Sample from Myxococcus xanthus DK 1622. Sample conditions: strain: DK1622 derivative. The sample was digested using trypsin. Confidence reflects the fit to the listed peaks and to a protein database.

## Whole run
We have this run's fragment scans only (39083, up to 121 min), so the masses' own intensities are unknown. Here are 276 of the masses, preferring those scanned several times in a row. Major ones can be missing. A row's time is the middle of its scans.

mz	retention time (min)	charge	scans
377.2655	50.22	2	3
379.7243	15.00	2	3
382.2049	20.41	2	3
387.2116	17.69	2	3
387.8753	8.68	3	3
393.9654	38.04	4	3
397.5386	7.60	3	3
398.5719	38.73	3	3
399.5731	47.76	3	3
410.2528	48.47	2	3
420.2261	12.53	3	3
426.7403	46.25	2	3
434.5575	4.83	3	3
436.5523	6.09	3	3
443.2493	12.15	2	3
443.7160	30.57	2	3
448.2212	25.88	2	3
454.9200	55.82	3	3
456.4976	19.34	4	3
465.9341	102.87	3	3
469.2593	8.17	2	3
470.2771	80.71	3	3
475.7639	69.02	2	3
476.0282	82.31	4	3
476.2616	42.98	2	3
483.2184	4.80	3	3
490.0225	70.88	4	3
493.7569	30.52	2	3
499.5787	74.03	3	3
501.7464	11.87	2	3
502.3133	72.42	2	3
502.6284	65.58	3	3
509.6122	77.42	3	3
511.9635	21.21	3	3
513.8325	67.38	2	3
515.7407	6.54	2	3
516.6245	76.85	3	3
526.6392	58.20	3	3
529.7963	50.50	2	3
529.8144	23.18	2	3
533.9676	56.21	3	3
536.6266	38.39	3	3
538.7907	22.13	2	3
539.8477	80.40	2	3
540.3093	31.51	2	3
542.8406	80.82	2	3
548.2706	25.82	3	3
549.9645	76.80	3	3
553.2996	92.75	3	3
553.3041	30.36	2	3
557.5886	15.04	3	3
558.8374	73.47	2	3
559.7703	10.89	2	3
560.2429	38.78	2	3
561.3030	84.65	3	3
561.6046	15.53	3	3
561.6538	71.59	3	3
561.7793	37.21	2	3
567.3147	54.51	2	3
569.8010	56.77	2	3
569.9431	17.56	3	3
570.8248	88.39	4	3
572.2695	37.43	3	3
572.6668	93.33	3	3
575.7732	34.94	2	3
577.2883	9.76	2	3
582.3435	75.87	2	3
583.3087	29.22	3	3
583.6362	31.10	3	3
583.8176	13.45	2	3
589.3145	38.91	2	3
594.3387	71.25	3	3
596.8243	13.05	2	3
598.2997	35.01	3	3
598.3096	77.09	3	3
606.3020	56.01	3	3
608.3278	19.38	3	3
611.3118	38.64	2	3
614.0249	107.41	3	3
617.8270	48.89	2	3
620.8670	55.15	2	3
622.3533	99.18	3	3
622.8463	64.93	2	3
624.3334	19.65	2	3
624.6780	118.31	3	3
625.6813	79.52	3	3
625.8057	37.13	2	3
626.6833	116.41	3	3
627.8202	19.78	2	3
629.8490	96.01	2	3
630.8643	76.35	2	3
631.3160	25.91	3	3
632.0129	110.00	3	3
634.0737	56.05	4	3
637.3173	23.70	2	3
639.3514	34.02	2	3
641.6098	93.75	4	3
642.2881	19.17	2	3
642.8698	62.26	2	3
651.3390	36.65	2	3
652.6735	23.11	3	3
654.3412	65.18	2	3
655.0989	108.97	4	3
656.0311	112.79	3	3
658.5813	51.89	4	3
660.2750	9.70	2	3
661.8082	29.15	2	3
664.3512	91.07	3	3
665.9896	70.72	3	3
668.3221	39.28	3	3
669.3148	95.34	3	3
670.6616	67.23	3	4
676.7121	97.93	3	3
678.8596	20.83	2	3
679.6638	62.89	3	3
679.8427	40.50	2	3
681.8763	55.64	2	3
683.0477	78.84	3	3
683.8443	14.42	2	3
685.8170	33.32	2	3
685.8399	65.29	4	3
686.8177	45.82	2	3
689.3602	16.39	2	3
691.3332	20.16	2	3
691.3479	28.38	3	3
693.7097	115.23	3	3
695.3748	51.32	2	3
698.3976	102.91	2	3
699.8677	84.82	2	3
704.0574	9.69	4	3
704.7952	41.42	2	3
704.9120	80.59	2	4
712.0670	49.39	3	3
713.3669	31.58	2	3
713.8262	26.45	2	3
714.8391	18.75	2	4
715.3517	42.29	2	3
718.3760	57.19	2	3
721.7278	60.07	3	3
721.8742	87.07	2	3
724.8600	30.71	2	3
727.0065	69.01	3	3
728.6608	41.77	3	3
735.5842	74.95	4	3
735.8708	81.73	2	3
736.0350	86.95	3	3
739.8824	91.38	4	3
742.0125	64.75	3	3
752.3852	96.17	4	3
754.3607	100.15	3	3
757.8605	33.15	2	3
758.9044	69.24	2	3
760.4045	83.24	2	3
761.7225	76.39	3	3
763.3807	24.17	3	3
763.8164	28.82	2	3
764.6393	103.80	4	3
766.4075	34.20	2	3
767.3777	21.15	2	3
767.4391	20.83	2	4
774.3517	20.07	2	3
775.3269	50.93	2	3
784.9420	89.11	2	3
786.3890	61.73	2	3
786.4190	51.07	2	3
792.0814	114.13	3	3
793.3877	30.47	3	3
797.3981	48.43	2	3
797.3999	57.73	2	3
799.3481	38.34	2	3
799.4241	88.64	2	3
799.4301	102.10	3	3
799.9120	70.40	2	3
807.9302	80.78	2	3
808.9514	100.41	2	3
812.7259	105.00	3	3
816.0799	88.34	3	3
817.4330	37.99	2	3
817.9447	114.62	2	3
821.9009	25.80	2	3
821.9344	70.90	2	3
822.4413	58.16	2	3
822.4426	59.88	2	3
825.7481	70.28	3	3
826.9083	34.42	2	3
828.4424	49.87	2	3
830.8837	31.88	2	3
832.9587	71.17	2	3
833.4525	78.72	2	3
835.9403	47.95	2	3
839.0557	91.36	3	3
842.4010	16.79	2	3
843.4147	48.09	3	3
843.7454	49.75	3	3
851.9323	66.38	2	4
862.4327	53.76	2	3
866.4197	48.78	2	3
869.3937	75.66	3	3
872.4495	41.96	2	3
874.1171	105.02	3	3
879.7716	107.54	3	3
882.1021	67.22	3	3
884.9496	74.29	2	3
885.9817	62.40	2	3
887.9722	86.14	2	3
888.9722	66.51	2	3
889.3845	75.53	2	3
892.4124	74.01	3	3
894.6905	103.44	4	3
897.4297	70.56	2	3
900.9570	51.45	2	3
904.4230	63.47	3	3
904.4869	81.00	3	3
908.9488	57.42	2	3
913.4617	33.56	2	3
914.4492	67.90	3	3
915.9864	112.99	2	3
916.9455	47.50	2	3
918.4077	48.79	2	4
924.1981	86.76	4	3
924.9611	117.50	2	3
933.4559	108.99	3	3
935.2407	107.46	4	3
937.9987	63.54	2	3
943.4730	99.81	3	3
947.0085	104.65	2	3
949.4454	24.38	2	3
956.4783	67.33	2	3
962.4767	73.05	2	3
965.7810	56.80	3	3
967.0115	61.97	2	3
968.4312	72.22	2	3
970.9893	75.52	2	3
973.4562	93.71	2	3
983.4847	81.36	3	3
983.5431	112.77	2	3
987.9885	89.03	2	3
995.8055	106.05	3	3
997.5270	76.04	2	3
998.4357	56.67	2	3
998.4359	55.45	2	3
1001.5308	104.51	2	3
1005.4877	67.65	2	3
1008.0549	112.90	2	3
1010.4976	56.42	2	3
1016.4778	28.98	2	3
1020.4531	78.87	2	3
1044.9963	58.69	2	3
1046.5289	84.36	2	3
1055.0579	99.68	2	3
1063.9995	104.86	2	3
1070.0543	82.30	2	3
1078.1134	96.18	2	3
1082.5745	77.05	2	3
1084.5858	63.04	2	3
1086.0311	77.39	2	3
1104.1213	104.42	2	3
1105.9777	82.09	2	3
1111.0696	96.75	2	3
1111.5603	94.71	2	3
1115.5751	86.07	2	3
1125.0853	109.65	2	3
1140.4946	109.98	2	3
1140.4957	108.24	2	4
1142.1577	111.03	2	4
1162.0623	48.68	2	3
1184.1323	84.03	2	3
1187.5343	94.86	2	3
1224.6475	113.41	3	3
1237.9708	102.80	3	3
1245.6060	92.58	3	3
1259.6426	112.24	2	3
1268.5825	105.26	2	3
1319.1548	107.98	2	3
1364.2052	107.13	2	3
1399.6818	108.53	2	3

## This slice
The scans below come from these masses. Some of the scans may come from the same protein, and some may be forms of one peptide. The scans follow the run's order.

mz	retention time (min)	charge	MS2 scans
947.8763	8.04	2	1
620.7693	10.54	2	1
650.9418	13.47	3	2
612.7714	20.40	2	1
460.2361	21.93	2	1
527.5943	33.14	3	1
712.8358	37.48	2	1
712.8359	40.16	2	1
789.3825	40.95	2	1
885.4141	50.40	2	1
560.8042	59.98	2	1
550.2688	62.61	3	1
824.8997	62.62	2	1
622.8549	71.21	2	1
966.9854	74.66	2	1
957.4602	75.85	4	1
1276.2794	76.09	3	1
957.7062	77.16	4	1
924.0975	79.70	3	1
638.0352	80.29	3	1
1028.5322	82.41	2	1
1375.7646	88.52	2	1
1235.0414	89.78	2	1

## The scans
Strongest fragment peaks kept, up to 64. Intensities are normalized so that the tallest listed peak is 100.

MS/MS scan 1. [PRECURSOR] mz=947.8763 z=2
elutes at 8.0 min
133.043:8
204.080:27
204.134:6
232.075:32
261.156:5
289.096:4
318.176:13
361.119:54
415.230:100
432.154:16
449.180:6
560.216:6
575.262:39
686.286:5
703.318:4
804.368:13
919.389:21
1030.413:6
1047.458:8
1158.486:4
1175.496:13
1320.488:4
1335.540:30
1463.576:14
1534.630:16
Assigned peaks: [(204.13, "y2+"), (261.16, "y3+"), (318.18, "y4+"), (415.23, "y5+"), (575.26, "y6+"), (703.32, "y7+"), (804.37, "y8+"), (919.39, "y9+"), (1047.46, "y10+"), (1175.50, "y11+"), (1335.54, "y12+"), (1463.58, "y13+"), (1534.63, "y14+"), (232.08, "b2+"), (361.12, "b3+"), (432.15, "b4+"), (560.22, "b5+"), (1320.49, "b11+"), (686.29, "y7-NH3+"), (1030.41, "y10-NH3+"), (1158.49, "y11-NH3+"), (133.04, "a1+"), (204.08, "a2+"), (289.10, "internal QC[Carbamidomethyl]")]
Leading candidate: C[Carbamidomethyl]AEAQC[Carbamidomethyl]QQDTQC[Carbamidomethyl]PGGGK, 99%
From: OmpA family protein (MXAN_5152, Q1D218)

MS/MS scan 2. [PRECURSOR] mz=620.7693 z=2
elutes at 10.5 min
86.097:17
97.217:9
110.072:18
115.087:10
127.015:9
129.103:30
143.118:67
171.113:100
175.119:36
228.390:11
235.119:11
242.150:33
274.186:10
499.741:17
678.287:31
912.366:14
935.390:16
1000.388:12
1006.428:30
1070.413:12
Assigned peaks: [(175.12, "y1+"), (274.19, "y2+"), (912.37, "y7+"), (1070.41, "y9+"), (171.11, "b2+"), (242.15, "b3+"), (678.29, "b7+"), (935.39, "y8-CH4SO+"), (1006.43, "y9-CH4SO+"), (143.12, "a2+")]
Leading candidate: VAASSM[Oxidation]DEC[Carbamidomethyl]VR, 99%
From: WD domain G-beta repeat protein (MXAN_1658, Q1DBR3)

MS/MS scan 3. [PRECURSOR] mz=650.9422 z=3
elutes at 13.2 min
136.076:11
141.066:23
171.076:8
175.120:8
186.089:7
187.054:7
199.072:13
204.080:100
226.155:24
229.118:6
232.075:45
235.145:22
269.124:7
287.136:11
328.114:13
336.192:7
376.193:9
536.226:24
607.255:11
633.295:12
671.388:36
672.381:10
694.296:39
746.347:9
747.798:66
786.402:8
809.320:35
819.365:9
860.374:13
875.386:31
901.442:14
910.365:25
Assigned peaks: [(175.12, "y1+"), (376.19, "y4+"), (536.23, "y5+"), (607.26, "y6+"), (694.30, "y7+"), (809.32, "y8+"), (910.37, "y9+"), (747.80, "y14++"), (860.37, "y16++"), (232.08, "b2+"), (229.12, "b4++"), (269.12, "b5-NH3++"), (204.08, "a2+"), (226.16, "internal PK")]
Leading candidate: C[Carbamidomethyl]APKPPEC[Carbamidomethyl]TTDSAC[Carbamidomethyl]GSGR, 99%
From: OmpA family protein (MXAN_5152, Q1D218)

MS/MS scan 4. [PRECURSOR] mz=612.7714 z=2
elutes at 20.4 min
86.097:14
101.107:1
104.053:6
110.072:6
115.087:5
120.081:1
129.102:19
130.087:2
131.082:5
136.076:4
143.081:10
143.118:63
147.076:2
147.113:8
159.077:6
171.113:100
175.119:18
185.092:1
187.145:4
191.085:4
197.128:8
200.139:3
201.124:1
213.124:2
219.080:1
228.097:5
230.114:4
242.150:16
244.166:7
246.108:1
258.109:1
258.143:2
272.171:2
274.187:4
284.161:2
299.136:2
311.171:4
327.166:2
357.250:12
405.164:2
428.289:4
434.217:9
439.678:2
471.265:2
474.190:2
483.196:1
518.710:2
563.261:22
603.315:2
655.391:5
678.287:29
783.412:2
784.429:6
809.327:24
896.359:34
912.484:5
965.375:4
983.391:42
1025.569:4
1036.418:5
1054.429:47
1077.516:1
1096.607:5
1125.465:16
Compared with scan 2, this peptide measures about 16.00 Da lighter. Recurring here: scan 2's b2+, b3+, y1+ and y2+. Moved by the same mass: that scan's y7+ to 896.36, y9+ to 1054.43.
Assigned peaks: [(175.12, "y1+"), (274.19, "y2+"), (434.22, "y3+"), (563.26, "y4+"), (678.29, "y5+"), (809.33, "y6+"), (405.16, "y6++"), (896.36, "y7+"), (983.39, "y8+"), (1054.43, "y9+"), (1125.47, "y10+"), (171.11, "b2+"), (242.15, "b3+"), (439.68, "y7-H2O++"), (965.38, "y8-H2O+"), (483.20, "y8-H2O++"), (1036.42, "y9-H2O+"), (518.71, "y9-H2O++"), (311.17, "b4-H2O+"), (143.12, "a2+"), (115.09, "internal AA-CO"), (131.08, "internal AS-CO"), (143.08, "internal AA"), (159.08, "internal AS"), (191.09, "internal SM-CO"), (219.08, "internal SM"), (228.10, "internal ASS-H2O"), (230.11, "internal AAS"), (246.11, "internal ASS"), (104.05, "Imm-M")]
Leading candidate: VAASSMDEC[Carbamidomethyl]VR, 99%
From: WD domain G-beta repeat protein (MXAN_1658, Q1DBR3)

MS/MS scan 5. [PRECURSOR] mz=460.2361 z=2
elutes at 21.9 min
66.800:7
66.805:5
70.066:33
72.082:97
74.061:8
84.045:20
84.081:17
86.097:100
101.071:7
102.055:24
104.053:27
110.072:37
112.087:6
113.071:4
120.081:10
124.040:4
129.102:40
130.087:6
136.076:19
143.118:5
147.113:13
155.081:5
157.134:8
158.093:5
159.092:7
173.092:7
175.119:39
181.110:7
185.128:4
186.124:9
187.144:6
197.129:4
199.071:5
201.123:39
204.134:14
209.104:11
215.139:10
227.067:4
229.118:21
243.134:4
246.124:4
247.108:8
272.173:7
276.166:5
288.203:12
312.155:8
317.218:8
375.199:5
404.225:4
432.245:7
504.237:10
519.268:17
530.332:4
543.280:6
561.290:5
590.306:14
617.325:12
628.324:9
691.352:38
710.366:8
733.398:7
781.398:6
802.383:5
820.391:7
Assigned peaks: [(175.12, "y1+"), (276.17, "y2+"), (519.27, "y4+"), (590.31, "y5+"), (691.35, "y6+"), (820.39, "y7+"), (229.12, "b2+"), (158.09, "y1-NH3+"), (802.38, "y7-H2O+"), (312.16, "b3-H2O+"), (201.12, "a2+"), (72.08, "Imm-V"), (74.06, "Imm-T"), (84.05, "Imm-E-H2O"), (102.06, "Imm-E"), (112.09, "Imm-R-NH3"), (159.09, "Imm-W")]
Leading candidate: VETAGWTR, 99%
From: WD domain G-beta repeat protein (MXAN_1658, Q1DBR3)

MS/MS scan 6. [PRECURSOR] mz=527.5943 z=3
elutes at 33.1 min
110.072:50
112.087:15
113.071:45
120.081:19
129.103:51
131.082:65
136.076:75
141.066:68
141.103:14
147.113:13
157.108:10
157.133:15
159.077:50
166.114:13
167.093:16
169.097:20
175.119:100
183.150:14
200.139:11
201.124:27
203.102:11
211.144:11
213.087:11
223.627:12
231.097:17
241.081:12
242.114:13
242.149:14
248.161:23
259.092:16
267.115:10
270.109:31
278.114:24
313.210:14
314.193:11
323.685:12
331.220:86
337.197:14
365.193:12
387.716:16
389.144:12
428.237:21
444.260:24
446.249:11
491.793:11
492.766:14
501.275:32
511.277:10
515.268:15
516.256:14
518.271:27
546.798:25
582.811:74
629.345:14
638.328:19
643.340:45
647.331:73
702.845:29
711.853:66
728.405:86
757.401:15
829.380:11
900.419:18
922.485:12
Assigned peaks: [(175.12, "y1+"), (331.22, "y2+"), (166.11, "y2++"), (446.25, "y3+"), (223.63, "y3++"), (323.69, "y5++"), (387.72, "y6++"), (444.26, "y7++"), (501.28, "y8++"), (582.81, "y9++"), (647.33, "y10++"), (711.85, "y11++"), (159.08, "b2+"), (157.11, "y1-H2O+"), (313.21, "y2-H2O+"), (314.19, "y2-NH3+"), (428.24, "y3-H2O+"), (515.27, "y4-H2O+"), (516.26, "y4-NH3+"), (757.40, "y6-NH3+"), (492.77, "y8-NH3++"), (638.33, "y10-H2O++"), (702.85, "y11-H2O++"), (141.07, "b2-H2O+"), (270.11, "b3-H2O+"), (131.08, "a2+"), (201.12, "internal LS"), (203.10, "internal TE-CO"), (213.09, "internal TE-H2O"), (231.10, "internal TE"), (241.08, "internal EE-H2O"), (242.15, "internal LQ"), (259.09, "internal EE"), (278.11, "internal YN"), (112.09, "Imm-R-NH3"), (136.08, "Imm-Y")]
Leading candidate: GTEEYNLQLSN[Deamidated]RR, 99%
From: OmpA family protein (MXAN_5152, Q1D218)

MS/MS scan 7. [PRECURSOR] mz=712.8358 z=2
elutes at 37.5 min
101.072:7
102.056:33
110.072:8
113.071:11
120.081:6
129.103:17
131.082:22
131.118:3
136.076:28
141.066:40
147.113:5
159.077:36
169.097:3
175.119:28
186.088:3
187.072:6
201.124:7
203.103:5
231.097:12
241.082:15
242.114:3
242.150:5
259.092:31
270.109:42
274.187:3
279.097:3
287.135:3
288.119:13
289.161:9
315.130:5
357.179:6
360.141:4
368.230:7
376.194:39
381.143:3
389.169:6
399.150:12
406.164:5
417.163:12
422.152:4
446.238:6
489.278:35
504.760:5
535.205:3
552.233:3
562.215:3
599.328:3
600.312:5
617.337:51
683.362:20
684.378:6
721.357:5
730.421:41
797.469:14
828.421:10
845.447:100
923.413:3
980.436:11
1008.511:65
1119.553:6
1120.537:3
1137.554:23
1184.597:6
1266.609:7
Relative to scan 6, the neutral mass is about 156.10 Da lighter. Shared peaks include that scan's b2+ and y1+. Moved by the same mass, divided by the ion's charge: that scan's y9++ to 504.76 (y8++ here).
Assigned peaks: [(175.12, "y1+"), (289.16, "y2+"), (376.19, "y3+"), (489.28, "y4+"), (617.34, "y5+"), (730.42, "y6+"), (845.45, "y7+"), (1008.51, "y8+"), (504.76, "y8++"), (1137.55, "y9+"), (159.08, "b2+"), (288.12, "b3+"), (417.16, "b4+"), (599.33, "y5-H2O+"), (600.31, "y5-NH3+"), (828.42, "y7-NH3+"), (1119.55, "y9-H2O+"), (1120.54, "y9-NH3+"), (141.07, "b2-H2O+"), (270.11, "b3-H2O+"), (399.15, "b4-H2O+"), (562.22, "b5-H2O+"), (131.08, "a2+"), (389.17, "a4+"), (201.12, "internal LS"), (203.10, "internal TE-CO"), (231.10, "internal TE"), (241.08, "internal EE-H2O"), (242.15, "internal LQ"), (259.09, "internal EE"), (279.10, "internal YN[Deamidated]"), (357.18, "internal N[Deamidated]LQ"), (360.14, "internal TEE"), (101.07, "Imm-Q"), (102.06, "Imm-E"), (136.08, "Imm-Y")]
Leading candidate: GTEEYN[Deamidated]LQLSNR, 99%
From: OmpA family protein (MXAN_5152, Q1D218)

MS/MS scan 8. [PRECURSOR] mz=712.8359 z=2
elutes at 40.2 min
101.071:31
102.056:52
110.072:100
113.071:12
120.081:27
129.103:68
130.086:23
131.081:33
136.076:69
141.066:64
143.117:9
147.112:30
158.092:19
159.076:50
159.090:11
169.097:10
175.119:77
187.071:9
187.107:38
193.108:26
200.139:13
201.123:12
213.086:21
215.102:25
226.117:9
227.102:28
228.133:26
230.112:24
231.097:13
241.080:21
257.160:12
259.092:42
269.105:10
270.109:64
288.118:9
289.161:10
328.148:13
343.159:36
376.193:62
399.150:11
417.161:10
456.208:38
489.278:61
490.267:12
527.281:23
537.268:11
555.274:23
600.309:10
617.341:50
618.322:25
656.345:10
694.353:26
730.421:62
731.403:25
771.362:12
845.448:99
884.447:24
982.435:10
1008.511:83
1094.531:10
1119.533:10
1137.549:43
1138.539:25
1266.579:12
Same precursor as scan 7, but 3 min later. Recurring here: that scan's y2+, y3+, y4+, y5+, y6+, y7+, y8+ and y9+.
Assigned peaks: [(175.12, "y1+"), (289.16, "y2+"), (376.19, "y3+"), (489.28, "y4+"), (617.34, "y5+"), (730.42, "y6+"), (845.45, "y7+"), (1008.51, "y8+"), (1137.55, "y9+"), (1266.58, "y10+"), (159.08, "b2+"), (288.12, "b3+"), (417.16, "b4+"), (158.09, "y1-NH3+"), (600.31, "y5-NH3+"), (1119.53, "y9-H2O+"), (141.07, "b2-H2O+"), (270.11, "b3-H2O+"), (399.15, "b4-H2O+"), (131.08, "a2+"), (201.12, "internal LS"), (213.09, "internal TE-H2O"), (231.10, "internal TE"), (241.08, "internal EE-H2O"), (259.09, "internal EE"), (101.07, "Imm-Q"), (102.06, "Imm-E"), (136.08, "Imm-Y")]
Leading candidate: GTEEYN[Deamidated]LQLSNR, 95%
From: OmpA family protein (MXAN_5152, Q1D218)

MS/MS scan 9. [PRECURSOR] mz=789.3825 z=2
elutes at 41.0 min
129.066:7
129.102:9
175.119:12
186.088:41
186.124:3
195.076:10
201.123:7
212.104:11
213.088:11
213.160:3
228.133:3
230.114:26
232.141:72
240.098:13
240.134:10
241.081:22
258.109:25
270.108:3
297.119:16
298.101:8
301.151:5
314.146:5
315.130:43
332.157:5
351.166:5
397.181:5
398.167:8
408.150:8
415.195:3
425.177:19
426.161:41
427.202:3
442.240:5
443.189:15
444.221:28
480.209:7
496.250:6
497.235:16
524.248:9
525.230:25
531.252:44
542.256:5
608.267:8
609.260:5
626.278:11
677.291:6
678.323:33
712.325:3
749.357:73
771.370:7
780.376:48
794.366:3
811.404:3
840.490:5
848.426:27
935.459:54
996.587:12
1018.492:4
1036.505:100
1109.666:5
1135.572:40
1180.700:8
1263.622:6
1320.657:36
Assigned peaks: [(175.12, "y1+"), (232.14, "y2+"), (444.22, "y4+"), (531.25, "y5+"), (678.32, "y6+"), (749.36, "y7+"), (848.43, "y8+"), (935.46, "y9+"), (1036.51, "y10+"), (1135.57, "y11+"), (1263.62, "y12+"), (1320.66, "y13+"), (258.11, "b2+"), (315.13, "b3+"), (443.19, "b4+"), (542.26, "b5+"), (1018.49, "y10-H2O+"), (240.10, "b2-H2O+"), (241.08, "b2-NH3+"), (297.12, "b3-H2O+"), (298.10, "b3-NH3+"), (425.18, "b4-H2O+"), (426.16, "b4-NH3+"), (524.25, "b5-H2O+"), (525.23, "b5-NH3+"), (626.28, "b6-NH3+"), (712.33, "b7-H2O+"), (230.11, "a2+"), (415.20, "a4+"), (780.38, "prec-H2O++"), (186.09, "internal GQ"), (201.12, "internal VT"), (213.09, "internal PD"), (228.13, "internal QV"), (270.11, "internal PDG")]
Leading candidate: QEGQVTSVAFSPDGR, 99%
From: WD domain G-beta repeat protein (MXAN_1658, Q1DBR3)

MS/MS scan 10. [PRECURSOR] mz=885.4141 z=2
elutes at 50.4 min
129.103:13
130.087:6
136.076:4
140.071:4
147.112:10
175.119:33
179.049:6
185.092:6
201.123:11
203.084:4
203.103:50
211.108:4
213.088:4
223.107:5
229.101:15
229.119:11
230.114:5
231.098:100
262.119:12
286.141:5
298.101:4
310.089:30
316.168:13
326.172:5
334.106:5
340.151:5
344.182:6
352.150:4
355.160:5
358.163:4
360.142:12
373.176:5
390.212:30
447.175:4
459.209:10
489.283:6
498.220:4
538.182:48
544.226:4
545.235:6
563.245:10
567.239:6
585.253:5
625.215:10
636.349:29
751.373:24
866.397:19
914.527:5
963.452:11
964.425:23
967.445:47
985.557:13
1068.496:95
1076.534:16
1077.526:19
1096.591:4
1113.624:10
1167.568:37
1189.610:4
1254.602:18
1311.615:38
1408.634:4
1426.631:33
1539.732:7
Assigned peaks: [(175.12, "y1+"), (390.21, "y3+"), (489.28, "y4+"), (636.35, "y5+"), (751.37, "y6+"), (866.40, "y7+"), (967.45, "y8+"), (1068.50, "y9+"), (1167.57, "y10+"), (1254.60, "y11+"), (1311.62, "y12+"), (1426.63, "y13+"), (1539.73, "y14+"), (231.10, "b2+"), (344.18, "b3+"), (459.21, "b4+"), (1408.63, "y13-H2O+"), (213.09, "b2-H2O+"), (326.17, "b3-H2O+"), (498.22, "b5-H2O+"), (585.25, "b6-H2O+"), (203.10, "a2+"), (201.12, "internal VT"), (229.12, "internal LD"), (286.14, "internal LDG"), (340.15, "internal ELD-H2O"), (358.16, "internal ELD")]
Leading candidate: TELDGSVTTDDFVSQR, 99%
From: WD domain G-beta repeat protein (MXAN_1658, Q1DBR3)

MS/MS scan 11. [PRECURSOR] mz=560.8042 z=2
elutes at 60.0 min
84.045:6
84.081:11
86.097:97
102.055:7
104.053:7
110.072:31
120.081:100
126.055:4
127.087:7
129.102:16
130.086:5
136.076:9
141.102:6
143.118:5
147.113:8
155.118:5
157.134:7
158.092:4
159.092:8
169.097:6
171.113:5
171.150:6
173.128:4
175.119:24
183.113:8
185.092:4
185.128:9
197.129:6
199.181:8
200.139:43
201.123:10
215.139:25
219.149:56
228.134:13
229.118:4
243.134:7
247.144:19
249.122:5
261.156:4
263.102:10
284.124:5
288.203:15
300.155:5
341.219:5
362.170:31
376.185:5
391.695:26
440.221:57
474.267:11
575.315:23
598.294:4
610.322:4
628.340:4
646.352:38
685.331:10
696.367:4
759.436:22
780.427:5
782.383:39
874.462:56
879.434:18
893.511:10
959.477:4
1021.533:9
Assigned peaks: [(175.12, "y1+"), (288.20, "y2+"), (474.27, "y4+"), (575.32, "y5+"), (646.35, "y6+"), (759.44, "y7+"), (874.46, "y8+"), (1021.53, "y9+"), (247.14, "b2+"), (362.17, "b3+"), (158.09, "y1-NH3+"), (628.34, "y6-H2O+"), (219.15, "a2+"), (157.13, "internal LA-CO"), (185.13, "internal LA"), (201.12, "internal DL-CO"), (215.14, "internal EL-CO"), (229.12, "internal DL"), (243.13, "internal EL"), (263.10, "internal FD"), (300.16, "internal DLA"), (376.19, "internal FDL"), (84.05, "Imm-E-H2O"), (86.10, "Imm-L/I"), (102.06, "Imm-E"), (120.08, "Imm-F")]
Leading candidate: VFDLATGELR, 99%
From: WD domain G-beta repeat protein (MXAN_1658, Q1DBR3)

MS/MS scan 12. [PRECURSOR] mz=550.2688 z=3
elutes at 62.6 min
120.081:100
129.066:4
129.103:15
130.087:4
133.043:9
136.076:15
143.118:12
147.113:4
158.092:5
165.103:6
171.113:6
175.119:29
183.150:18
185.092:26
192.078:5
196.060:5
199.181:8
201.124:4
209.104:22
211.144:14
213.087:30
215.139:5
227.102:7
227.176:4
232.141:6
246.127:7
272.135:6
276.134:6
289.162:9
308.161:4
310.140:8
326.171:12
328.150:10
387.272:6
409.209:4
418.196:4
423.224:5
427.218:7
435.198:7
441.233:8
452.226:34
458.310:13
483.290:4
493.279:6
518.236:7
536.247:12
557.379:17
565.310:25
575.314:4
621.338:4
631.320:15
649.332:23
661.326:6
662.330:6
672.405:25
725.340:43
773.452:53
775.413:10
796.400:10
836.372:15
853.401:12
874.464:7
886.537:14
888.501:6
Assigned peaks: [(175.12, "y1+"), (289.16, "y2+"), (452.23, "y3+"), (565.31, "y4+"), (725.34, "y5+"), (853.40, "y6+"), (209.10, "b2+"), (435.20, "b4+"), (536.25, "b5+"), (649.33, "b6+"), (796.40, "b7+"), (158.09, "y1-NH3+"), (272.14, "y2-NH3+"), (836.37, "y6-NH3+"), (518.24, "b5-H2O+"), (631.32, "b6-H2O+"), (621.34, "a6+"), (215.14, "internal TL"), (227.10, "internal PE"), (276.13, "internal FQ"), (310.14, "internal PET-H2O"), (328.15, "internal PET"), (441.23, "internal PETL"), (120.08, "Imm-F"), (133.04, "Imm-C(cam)"), (136.08, "Imm-Y")]
Leading candidate: AHPETLFQC[Carbamidomethyl]LYNR, 99%
From: WD domain G-beta repeat protein (MXAN_1658, Q1DBR3)
Probable second peptide in the scan: DPLTDVALVR/2 at m/z 549.81, with b2+ 213.09, b3+ 326.17, y3+ 387.27, b4+ 427.22, y4+ 458.31, y5+ 557.38, y6+ 672.41, y7+ 773.45, y8+ 886.54

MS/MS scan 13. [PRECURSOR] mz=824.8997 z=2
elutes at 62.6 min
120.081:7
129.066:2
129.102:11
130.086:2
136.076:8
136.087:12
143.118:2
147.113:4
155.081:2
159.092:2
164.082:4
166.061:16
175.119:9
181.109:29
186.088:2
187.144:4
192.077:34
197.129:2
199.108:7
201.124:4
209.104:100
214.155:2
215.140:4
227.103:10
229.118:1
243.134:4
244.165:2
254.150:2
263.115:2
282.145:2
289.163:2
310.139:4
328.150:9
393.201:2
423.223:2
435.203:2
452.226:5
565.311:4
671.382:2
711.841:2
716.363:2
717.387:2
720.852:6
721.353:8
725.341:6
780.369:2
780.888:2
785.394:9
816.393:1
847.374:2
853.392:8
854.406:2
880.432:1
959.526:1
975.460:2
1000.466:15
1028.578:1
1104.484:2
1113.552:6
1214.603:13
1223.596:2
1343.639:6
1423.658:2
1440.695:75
The same neutral mass as scan 12, at another charge and at about the same time. The peaks in common include that scan's b2+, b4+, y1+, y2+, y3+, y4+, y5+ and y6+.
Assigned peaks: [(175.12, "y1+"), (289.16, "y2+"), (452.23, "y3+"), (565.31, "y4+"), (725.34, "y5+"), (853.39, "y6+"), (1000.47, "y7+"), (1113.55, "y8+"), (1214.60, "y9+"), (1343.64, "y10+"), (1440.70, "y11+"), (720.85, "y11++"), (209.10, "b2+"), (435.20, "b4+"), (1423.66, "y11-NH3+"), (711.84, "y11-H2O++"), (780.37, "y12-H2O++"), (181.11, "a2+"), (816.39, "prec-NH3++"), (187.14, "internal TL-CO"), (197.13, "internal TL-H2O"), (199.11, "internal PE-CO"), (215.14, "internal TL"), (227.10, "internal PE"), (310.14, "internal PET-H2O"), (328.15, "internal PET"), (716.36, "internal PETLFQ"), (120.08, "Imm-F"), (136.08, "Imm-Y"), (721.35, "y11++ isotope")]
Leading candidate: AHPETLFQC[Carbamidomethyl]LYNR, 99%
From: WD domain G-beta repeat protein (MXAN_1658, Q1DBR3)

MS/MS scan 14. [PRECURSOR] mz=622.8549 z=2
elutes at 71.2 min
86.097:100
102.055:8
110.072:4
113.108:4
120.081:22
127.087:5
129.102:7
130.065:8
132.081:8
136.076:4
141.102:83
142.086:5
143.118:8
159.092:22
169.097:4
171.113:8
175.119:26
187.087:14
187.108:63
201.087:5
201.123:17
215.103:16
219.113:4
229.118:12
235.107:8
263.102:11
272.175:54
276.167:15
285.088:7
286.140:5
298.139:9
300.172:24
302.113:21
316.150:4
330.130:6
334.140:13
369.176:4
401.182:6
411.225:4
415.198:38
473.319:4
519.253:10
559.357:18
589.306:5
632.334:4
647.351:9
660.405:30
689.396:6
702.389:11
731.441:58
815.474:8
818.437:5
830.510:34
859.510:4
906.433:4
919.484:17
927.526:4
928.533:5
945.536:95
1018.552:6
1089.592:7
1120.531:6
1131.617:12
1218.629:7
Assigned peaks: [(175.12, "y1+"), (559.36, "y5+"), (660.41, "y6+"), (731.44, "y7+"), (830.51, "y8+"), (945.54, "y9+"), (1131.62, "y10+"), (300.17, "b2+"), (415.20, "b3+"), (927.53, "y9-H2O+"), (272.18, "a2+"), (143.12, "internal VA-CO"), (171.11, "internal VA"), (286.14, "internal DVA"), (302.11, "internal WD"), (401.18, "internal WDV"), (86.10, "Imm-L/I"), (159.09, "Imm-W"), (928.53, "y9-H2O+ isotope")]
Leading candidate: IWDVATGTLIR, 99%
From: WD domain G-beta repeat protein (MXAN_1658, Q1DBR3)
Probable second peptide in the scan: DVDFAVEAVTESEGLKR/3 at m/z 622.32, with b2+ 215.10, b3+ 330.13, y4+ 473.32, y6+ 689.40, y7+ 818.44, y8+ 919.48, y9+ 1018.55, y10+ 1089.59, y11+ 1218.63

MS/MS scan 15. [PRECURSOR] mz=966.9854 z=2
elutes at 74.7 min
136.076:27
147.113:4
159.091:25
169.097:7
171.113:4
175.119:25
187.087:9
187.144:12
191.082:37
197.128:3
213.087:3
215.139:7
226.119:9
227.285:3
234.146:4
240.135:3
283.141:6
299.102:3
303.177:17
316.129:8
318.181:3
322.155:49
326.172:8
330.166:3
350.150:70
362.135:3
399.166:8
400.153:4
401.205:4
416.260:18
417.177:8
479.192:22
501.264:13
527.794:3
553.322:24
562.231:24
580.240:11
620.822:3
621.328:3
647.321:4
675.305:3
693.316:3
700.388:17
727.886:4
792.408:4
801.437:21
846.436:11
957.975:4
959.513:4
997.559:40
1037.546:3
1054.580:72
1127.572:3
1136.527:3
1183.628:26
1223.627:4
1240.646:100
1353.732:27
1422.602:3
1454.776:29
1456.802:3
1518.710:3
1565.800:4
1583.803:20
Assigned peaks: [(175.12, "y1+"), (303.18, "y2+"), (416.26, "y3+"), (553.32, "y4+"), (700.39, "y5+"), (801.44, "y6+"), (997.56, "y8+"), (1054.58, "y9+"), (527.79, "y9++"), (1183.63, "y10+"), (1240.65, "y11+"), (620.82, "y11++"), (1353.73, "y12+"), (1454.78, "y13+"), (727.89, "y13++"), (792.41, "y14++"), (350.15, "b2+"), (479.19, "b3+"), (580.24, "b4+"), (1037.55, "y9-NH3+"), (1223.63, "y11-NH3+"), (1565.80, "y14-H2O+"), (562.23, "b4-H2O+"), (322.16, "a2+"), (957.98, "prec-H2O++"), (171.11, "internal LG"), (187.14, "internal TL-CO"), (197.13, "internal PV"), (215.14, "internal TL"), (316.13, "internal WE"), (399.17, "internal WET-H2O"), (401.21, "internal ETLG"), (417.18, "internal WET"), (136.08, "Imm-Y"), (159.09, "Imm-W"), (621.33, "y11++ isotope")]
Leading candidate: YWETLGEGPVTFHLQR, 99%
From: WD domain G-beta repeat protein (MXAN_1658, Q1DBR3)

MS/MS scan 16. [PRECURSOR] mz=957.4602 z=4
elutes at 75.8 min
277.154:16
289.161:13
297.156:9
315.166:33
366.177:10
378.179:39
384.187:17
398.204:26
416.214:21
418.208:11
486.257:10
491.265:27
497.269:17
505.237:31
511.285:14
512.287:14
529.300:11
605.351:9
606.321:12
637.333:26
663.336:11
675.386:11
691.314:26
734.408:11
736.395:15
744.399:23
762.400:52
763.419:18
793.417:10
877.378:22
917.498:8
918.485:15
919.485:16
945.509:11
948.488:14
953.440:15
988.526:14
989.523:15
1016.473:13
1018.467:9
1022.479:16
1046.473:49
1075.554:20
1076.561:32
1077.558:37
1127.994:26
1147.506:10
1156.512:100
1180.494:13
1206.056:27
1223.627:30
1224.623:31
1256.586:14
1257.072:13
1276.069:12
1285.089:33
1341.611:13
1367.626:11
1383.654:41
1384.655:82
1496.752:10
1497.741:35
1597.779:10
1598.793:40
Assigned peaks: [(289.16, "y2+"), (418.21, "y3+"), (505.24, "y4+"), (691.31, "y5+"), (877.38, "y7+"), (1180.49, "y10+"), (953.44, "y17++"), (1046.47, "y19++"), (1127.99, "y20++"), (1156.51, "y21++"), (1206.06, "y22++"), (1256.59, "y23++"), (1285.09, "y24++"), (1341.61, "y25++"), (1022.48, "y29+++"), (277.15, "b2+"), (606.32, "b5+"), (663.34, "b6+"), (762.40, "b7+"), (1147.51, "y21-H2O++"), (1276.07, "y24-H2O++"), (744.40, "b7-H2O+"), (734.41, "a7+"), (384.19, "internal PASQ"), (398.20, "internal PVNS"), (497.27, "internal PASQL")]
Leading candidate: YLTDLGVPASQLGTVGYGETRPVNSASSEDAWSENR, 99%
From: OmpA family protein (MXAN_5152, Q1D218)
Probable second peptide in the scan: TNVTLC[Carbamidomethyl]FSANQALLC[Carbamidomethyl]AK/2 at m/z 955.97, with b3+ 315.17, y3+ 378.18, b4+ 416.21, y4+ 491.27, b5+ 529.30, y6+ 675.39, y9+ 988.53, y10+ 1075.55

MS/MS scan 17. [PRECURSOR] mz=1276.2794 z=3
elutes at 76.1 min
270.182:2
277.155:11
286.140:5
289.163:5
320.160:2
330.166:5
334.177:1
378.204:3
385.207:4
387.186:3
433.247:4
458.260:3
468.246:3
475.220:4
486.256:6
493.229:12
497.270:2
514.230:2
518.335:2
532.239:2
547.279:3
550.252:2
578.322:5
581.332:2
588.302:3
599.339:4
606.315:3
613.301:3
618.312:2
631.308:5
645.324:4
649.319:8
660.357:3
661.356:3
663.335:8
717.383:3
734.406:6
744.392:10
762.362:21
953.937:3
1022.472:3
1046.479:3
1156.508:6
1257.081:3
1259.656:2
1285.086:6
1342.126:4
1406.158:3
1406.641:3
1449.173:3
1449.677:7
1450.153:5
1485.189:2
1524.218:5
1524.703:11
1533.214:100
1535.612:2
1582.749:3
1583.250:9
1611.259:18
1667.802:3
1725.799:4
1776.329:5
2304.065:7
The same neutral mass as scan 16, at another charge and at about the same time. Recurring here: that scan's b2+, b5+, b6+, y2+, y19++, y21++ and y24++.
Assigned peaks: [(289.16, "y2+"), (762.36, "y6+"), (1046.48, "y19++"), (1156.51, "y21++"), (1285.09, "y24++"), (1449.17, "y27++"), (1582.75, "y30++"), (1611.26, "y31++"), (1667.80, "y32++"), (277.16, "b2+"), (378.20, "b3+"), (493.23, "b4+"), (606.32, "b5+"), (663.34, "b6+"), (475.22, "b4-H2O+"), (588.30, "b5-H2O+"), (645.32, "b6-H2O+"), (744.39, "b7-H2O+"), (1524.22, "b30-H2O++"), (578.32, "a5+"), (270.18, "internal LGV"), (286.14, "internal DLG"), (320.16, "internal VGY"), (330.17, "internal LTD"), (385.21, "internal DLGV"), (387.19, "internal TDLG"), (497.27, "internal PASQL"), (1449.68, "y27++ isotope"), (1583.25, "y30++ isotope")]
Leading candidate: YLTDLGVPASQLGTVGYGETRPVNSASSEDAWSENR, 90%
From: OmpA family protein (MXAN_5152, Q1D218)

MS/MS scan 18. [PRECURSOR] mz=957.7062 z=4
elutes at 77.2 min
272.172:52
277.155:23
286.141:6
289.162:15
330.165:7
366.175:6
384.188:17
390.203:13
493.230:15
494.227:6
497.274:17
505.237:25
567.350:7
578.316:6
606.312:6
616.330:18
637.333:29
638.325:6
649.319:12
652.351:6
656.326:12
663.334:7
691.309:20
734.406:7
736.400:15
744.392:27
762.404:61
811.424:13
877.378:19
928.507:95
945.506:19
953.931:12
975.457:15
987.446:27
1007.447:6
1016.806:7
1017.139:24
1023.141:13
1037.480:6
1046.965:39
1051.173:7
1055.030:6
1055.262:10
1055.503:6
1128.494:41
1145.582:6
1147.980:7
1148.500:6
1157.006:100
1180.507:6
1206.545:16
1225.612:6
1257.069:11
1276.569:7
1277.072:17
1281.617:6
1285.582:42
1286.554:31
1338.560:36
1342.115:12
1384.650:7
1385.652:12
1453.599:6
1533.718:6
Compared with scan 17, the neutral mass is about 0.98 Da heavier. The peaks in common include scan 17's b2+, b4+, b5+, b6+ and y2+. Shifted by that mass, divided by the ion's charge: that scan's y19++ to 1046.97, y21++ to 1157.01, y24++ to 1285.58.
Assigned peaks: [(289.16, "y2+"), (505.24, "y4+"), (691.31, "y5+"), (877.38, "y7+"), (1338.56, "y12+"), (1453.60, "y13+"), (953.93, "y17++"), (1046.97, "y19++"), (1128.49, "y20++"), (1157.01, "y21++"), (1206.55, "y22++"), (1257.07, "y23++"), (1285.58, "y24++"), (1342.12, "y25++"), (277.16, "b2+"), (493.23, "b4+"), (606.31, "b5+"), (663.33, "b6+"), (762.40, "b7+"), (1145.58, "b11+"), (1533.72, "b30++"), (1148.50, "y21-NH3++"), (1276.57, "y24-H2O++"), (1277.07, "y24-NH3++"), (744.39, "b7-H2O+"), (578.32, "a5+"), (734.41, "a7+"), (286.14, "internal DLG"), (330.17, "internal LTD"), (384.19, "internal PASQ"), (497.27, "internal PASQL")]
Leading candidate: YLTDLGVPASQLGTVGYGETRPVN[Deamidated]SASSEDAWSENR, 98%
From: OmpA family protein (MXAN_5152, Q1D218)

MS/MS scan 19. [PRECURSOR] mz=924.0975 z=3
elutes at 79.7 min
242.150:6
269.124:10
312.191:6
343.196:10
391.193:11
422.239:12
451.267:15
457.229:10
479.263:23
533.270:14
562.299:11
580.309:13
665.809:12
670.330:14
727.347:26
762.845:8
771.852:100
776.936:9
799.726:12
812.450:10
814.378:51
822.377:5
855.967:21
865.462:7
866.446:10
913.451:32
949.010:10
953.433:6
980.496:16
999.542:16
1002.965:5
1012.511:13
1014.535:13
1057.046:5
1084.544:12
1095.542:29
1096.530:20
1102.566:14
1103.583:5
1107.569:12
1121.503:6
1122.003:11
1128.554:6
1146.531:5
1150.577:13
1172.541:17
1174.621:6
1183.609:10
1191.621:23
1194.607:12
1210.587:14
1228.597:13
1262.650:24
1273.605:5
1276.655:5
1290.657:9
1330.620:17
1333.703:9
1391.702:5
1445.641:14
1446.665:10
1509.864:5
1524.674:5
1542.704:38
Assigned peaks: [(391.19, "y3+"), (533.27, "y5+"), (670.33, "y6+"), (727.35, "y7+"), (814.38, "y8+"), (913.45, "y9+"), (457.23, "y9++"), (1012.51, "y10+"), (1172.54, "y11+"), (1273.61, "y12+"), (1330.62, "y13+"), (665.81, "y13++"), (1445.64, "y14+"), (1542.70, "y15+"), (771.85, "y15++"), (822.38, "y16++"), (953.43, "y18++"), (1002.97, "y19++"), (1146.53, "y21++"), (269.12, "b4+"), (479.26, "b6+"), (580.31, "b7+"), (865.46, "b9+"), (980.50, "b10+"), (1228.60, "b12+"), (1524.67, "y15-H2O+"), (762.85, "y15-H2O++"), (562.30, "b7-H2O+"), (1210.59, "b12-H2O+"), (451.27, "a6+"), (312.19, "internal PIT"), (343.20, "internal VVSG"), (422.24, "internal PGGPI")]
Leading candidate: GPGGPITWVDFTPDGTC[Carbamidomethyl]VVSGHAASER, 99%
From: WD domain G-beta repeat protein (MXAN_1658, Q1DBR3)

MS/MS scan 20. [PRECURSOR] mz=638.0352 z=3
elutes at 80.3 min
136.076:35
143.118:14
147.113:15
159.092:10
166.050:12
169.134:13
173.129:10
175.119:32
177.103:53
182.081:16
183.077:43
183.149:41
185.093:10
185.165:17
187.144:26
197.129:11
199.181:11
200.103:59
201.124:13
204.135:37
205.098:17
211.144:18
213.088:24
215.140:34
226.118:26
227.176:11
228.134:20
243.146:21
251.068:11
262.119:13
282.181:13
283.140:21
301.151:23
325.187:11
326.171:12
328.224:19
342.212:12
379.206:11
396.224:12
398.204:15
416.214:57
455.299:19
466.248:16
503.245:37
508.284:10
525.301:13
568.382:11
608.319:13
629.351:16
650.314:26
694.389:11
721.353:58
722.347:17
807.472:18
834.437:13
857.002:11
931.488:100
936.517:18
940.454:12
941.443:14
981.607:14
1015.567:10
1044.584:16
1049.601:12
Assigned peaks: [(147.11, "y1+"), (204.14, "y2+"), (416.21, "y4+"), (503.25, "y5+"), (650.31, "y6+"), (721.35, "y7+"), (834.44, "y8+"), (931.49, "y9+"), (466.25, "y9++"), (857.00, "y16++"), (200.10, "b2+"), (301.15, "b3+"), (981.61, "b9+"), (398.20, "y4-H2O+"), (183.08, "b2-NH3+"), (283.14, "b3-H2O+"), (396.22, "b4-H2O+"), (183.15, "internal LP-CO"), (185.09, "internal SP"), (187.14, "internal TL-CO"), (197.13, "internal TL-H2O"), (199.18, "internal LL-CO"), (211.14, "internal LP"), (213.09, "internal PD"), (215.14, "internal TL"), (227.18, "internal LL"), (243.15, "internal NK"), (282.18, "internal PIA"), (328.22, "internal TLL"), (342.21, "internal VNK"), (455.30, "internal LVNK")]
Leading candidate: AQTLLVNKLPIAFSPDGK, 99%
From: WD domain G-beta repeat protein (MXAN_1658, Q1DBR3)
Probable second peptide in the scan: LNLELSVGLYR/2 at m/z 638.87, with y1+ 175.12, b2+ 228.13, y4+ 508.28, y6+ 694.39, y7+ 807.47, y8+ 936.52, y9+ 1049.60

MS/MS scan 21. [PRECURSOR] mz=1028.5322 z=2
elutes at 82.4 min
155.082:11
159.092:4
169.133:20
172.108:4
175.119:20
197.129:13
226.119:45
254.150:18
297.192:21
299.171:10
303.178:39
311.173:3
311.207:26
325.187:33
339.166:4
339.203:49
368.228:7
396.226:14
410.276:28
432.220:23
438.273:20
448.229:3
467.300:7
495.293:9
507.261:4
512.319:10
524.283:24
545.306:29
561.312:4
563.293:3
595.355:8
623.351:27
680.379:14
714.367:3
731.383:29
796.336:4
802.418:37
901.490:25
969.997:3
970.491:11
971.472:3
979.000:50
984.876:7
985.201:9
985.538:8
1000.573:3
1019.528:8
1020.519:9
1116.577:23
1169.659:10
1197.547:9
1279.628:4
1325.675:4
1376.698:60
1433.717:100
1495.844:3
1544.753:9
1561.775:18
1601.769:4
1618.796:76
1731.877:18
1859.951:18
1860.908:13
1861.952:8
Assigned peaks: [(175.12, "y1+"), (303.18, "y3+"), (432.22, "y4+"), (545.31, "y5+"), (731.38, "y6+"), (802.42, "y7+"), (901.49, "y8+"), (1116.58, "y10+"), (1376.70, "y12+"), (1433.72, "y13+"), (1561.78, "y14+"), (1618.80, "y15+"), (1731.88, "y16+"), (1859.95, "y18+"), (979.00, "y19++"), (197.13, "b2+"), (254.15, "b3+"), (325.19, "b4+"), (438.27, "b5+"), (495.29, "b6+"), (623.35, "b7+"), (680.38, "b8+"), (1325.68, "b14+"), (1544.75, "y14-NH3+"), (1601.77, "y15-NH3+"), (970.00, "y19-H2O++"), (970.49, "y19-NH3++"), (169.13, "a2+"), (297.19, "a4+"), (410.28, "a5+"), (467.30, "a6+"), (595.36, "a7+"), (1019.53, "prec-H2O++"), (155.08, "internal PG"), (226.12, "internal PGA"), (299.17, "internal LGQ"), (339.20, "internal PGAL"), (396.23, "internal PGALG"), (524.28, "internal PGALGQ"), (159.09, "Imm-W")]
Leading candidate: VPGALGQGPYSQVAWLEGAR, 99%
From: WD domain G-beta repeat protein (MXAN_1658, Q1DBR3)

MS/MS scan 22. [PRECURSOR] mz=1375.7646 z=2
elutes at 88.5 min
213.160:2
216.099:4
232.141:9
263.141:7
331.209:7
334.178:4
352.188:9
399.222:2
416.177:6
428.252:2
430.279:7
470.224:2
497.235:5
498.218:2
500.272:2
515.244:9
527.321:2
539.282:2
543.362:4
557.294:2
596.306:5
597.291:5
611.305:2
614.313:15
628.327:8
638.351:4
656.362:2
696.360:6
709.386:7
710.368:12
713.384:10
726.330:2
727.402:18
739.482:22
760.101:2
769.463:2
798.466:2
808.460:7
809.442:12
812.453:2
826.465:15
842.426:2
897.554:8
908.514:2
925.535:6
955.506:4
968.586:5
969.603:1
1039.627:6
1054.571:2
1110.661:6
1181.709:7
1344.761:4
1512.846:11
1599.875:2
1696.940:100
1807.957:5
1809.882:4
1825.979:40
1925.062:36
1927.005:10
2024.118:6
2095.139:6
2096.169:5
Assigned peaks: [(232.14, "y2+"), (331.21, "y3+"), (430.28, "y4+"), (543.36, "y5+"), (739.48, "y7+"), (897.55, "y9+"), (968.59, "y10+"), (1039.63, "y11+"), (1110.66, "y12+"), (1181.71, "y13+"), (1344.76, "y14+"), (1512.85, "y16+"), (1599.88, "y17+"), (1696.94, "y18+"), (1825.98, "y19+"), (1925.06, "y20+"), (2024.12, "y21+"), (2095.14, "y22+"), (213.16, "b2+"), (527.32, "b5+"), (656.36, "b6+"), (727.40, "b7+"), (826.47, "b8+"), (925.54, "b9+"), (1054.57, "b10+"), (1807.96, "y19-H2O+"), (638.35, "b6-H2O+"), (709.39, "b7-H2O+"), (710.37, "b7-NH3+"), (808.46, "b8-H2O+"), (809.44, "b8-NH3+"), (908.51, "b9-NH3+"), (216.10, "internal NT"), (399.22, "internal EAVV"), (416.18, "internal NTEA"), (428.25, "internal IVNT")]
Leading candidate: VIVNTEAVVEPSPAYAAAASAPVIVVGR, 99%
From: WD domain G-beta repeat protein (MXAN_1658, Q1DBR3)

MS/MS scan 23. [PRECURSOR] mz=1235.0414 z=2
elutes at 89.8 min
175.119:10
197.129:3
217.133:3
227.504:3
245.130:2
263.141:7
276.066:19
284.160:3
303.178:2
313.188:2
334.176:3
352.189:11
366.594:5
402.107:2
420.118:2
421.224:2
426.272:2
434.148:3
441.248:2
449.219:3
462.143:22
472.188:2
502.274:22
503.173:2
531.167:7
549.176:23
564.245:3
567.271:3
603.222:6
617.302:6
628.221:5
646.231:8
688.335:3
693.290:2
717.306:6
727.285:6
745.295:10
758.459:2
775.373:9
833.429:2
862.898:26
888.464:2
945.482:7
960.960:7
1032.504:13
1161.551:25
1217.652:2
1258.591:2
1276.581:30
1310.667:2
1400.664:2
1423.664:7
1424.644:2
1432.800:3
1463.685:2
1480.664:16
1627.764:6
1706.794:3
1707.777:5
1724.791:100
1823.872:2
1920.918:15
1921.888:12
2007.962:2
Assigned peaks: [(175.12, "y1+"), (303.18, "y2+"), (502.27, "y4+"), (617.30, "y5+"), (688.34, "y6+"), (775.37, "y7+"), (888.46, "y8+"), (945.48, "y9+"), (1032.50, "y10+"), (1161.55, "y11+"), (1276.58, "y12+"), (1423.66, "y13+"), (1480.66, "y14+"), (1627.76, "y15+"), (1724.79, "y16+"), (862.90, "y16++"), (1823.87, "y17+"), (1920.92, "y18+"), (960.96, "y18++"), (2007.96, "y19+"), (276.07, "b2+"), (462.14, "b3+"), (549.18, "b4+"), (646.23, "b5+"), (745.30, "b6+"), (1258.59, "y12-H2O+"), (1706.79, "y16-H2O+"), (1707.78, "y16-NH3+"), (531.17, "b4-H2O+"), (628.22, "b5-H2O+"), (727.29, "b6-H2O+"), (434.15, "a3+"), (717.31, "a6+"), (197.13, "internal PV"), (217.13, "internal PF-CO"), (245.13, "internal PF"), (284.16, "internal SPV"), (441.25, "internal PVPF"), (449.22, "internal PFGF"), (564.25, "internal PFGFN[Deamidated]"), (693.29, "internal PFGFN[Deamidated]E")]
Leading candidate: C[Carbamidomethyl]DWSPVPFGFN[Deamidated]ESGLSADAQQR, 99%
From: OmpA family protein (MXAN_5152, Q1D218)

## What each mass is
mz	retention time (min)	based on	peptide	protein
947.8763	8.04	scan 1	C[Carbamidomethyl]AEAQC[Carbamidomethyl]QQDTQC[Carbamidomethyl]PGGGK	OmpA family protein (Q1D218)
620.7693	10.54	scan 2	VAASSM[Oxidation]DEC[Carbamidomethyl]VR	WD domain G-beta repeat protein (Q1DBR3)
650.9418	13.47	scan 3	C[Carbamidomethyl]APKPPEC[Carbamidomethyl]TTDSAC[Carbamidomethyl]GSGR	OmpA family protein (Q1D218)
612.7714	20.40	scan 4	VAASSMDEC[Carbamidomethyl]VR	WD domain G-beta repeat protein (Q1DBR3)
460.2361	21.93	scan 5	VETAGWTR	WD domain G-beta repeat protein (Q1DBR3)
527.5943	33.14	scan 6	GTEEYNLQLSN[Deamidated]RR	OmpA family protein (Q1D218)
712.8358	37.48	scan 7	GTEEYN[Deamidated]LQLSNR	OmpA family protein (Q1D218)
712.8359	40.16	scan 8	GTEEYN[Deamidated]LQLSNR	OmpA family protein (Q1D218)
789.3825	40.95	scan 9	QEGQVTSVAFSPDGR	WD domain G-beta repeat protein (Q1DBR3)
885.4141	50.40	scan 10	TELDGSVTTDDFVSQR	WD domain G-beta repeat protein (Q1DBR3)
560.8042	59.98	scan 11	VFDLATGELR	WD domain G-beta repeat protein (Q1DBR3)
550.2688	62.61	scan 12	AHPETLFQC[Carbamidomethyl]LYNR	WD domain G-beta repeat protein (Q1DBR3)
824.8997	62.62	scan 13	AHPETLFQC[Carbamidomethyl]LYNR	WD domain G-beta repeat protein (Q1DBR3)
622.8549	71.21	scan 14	IWDVATGTLIR	WD domain G-beta repeat protein (Q1DBR3)
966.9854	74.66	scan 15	YWETLGEGPVTFHLQR	WD domain G-beta repeat protein (Q1DBR3)
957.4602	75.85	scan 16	YLTDLGVPASQLGTVGYGETRPVNSASSEDAWSENR	OmpA family protein (Q1D218)
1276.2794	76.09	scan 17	YLTDLGVPASQLGTVGYGETRPVNSASSEDAWSENR	OmpA family protein (Q1D218)
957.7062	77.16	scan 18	YLTDLGVPASQLGTVGYGETRPVN[Deamidated]SASSEDAWSENR	OmpA family protein (Q1D218)
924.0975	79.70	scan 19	GPGGPITWVDFTPDGTC[Carbamidomethyl]VVSGHAASER	WD domain G-beta repeat protein (Q1DBR3)
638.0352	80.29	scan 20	AQTLLVNKLPIAFSPDGK	WD domain G-beta repeat protein (Q1DBR3)
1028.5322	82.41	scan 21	VPGALGQGPYSQVAWLEGAR	WD domain G-beta repeat protein (Q1DBR3)
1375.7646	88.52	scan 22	VIVNTEAVVEPSPAYAAAASAPVIVVGR	WD domain G-beta repeat protein (Q1DBR3)
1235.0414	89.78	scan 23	C[Carbamidomethyl]DWSPVPFGFN[Deamidated]ESGLSADAQQR	OmpA family protein (Q1D218)

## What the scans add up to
- Scans 1, 3, 6, 7, 8, 16, 17, 18 and 23: 6 peptides of OmpA family protein (MXAN_5152, Q1D218). These scans cover residues 65-82, 89-105, 143-164, 189-201 and 208-243 of its 249 residues.
- Scans 2, 4, 5, 9, 10, 11, 12, 13, 14, 15, 19, 20, 21 and 22: 12 peptides of WD domain G-beta repeat protein (MXAN_1658, Q1DBR3). These scans cover residues 40-52, 148-158, 205-219, 315-342, 508-525, 552-578, 589-616, 653-663 and 703-744 of its 786 residues.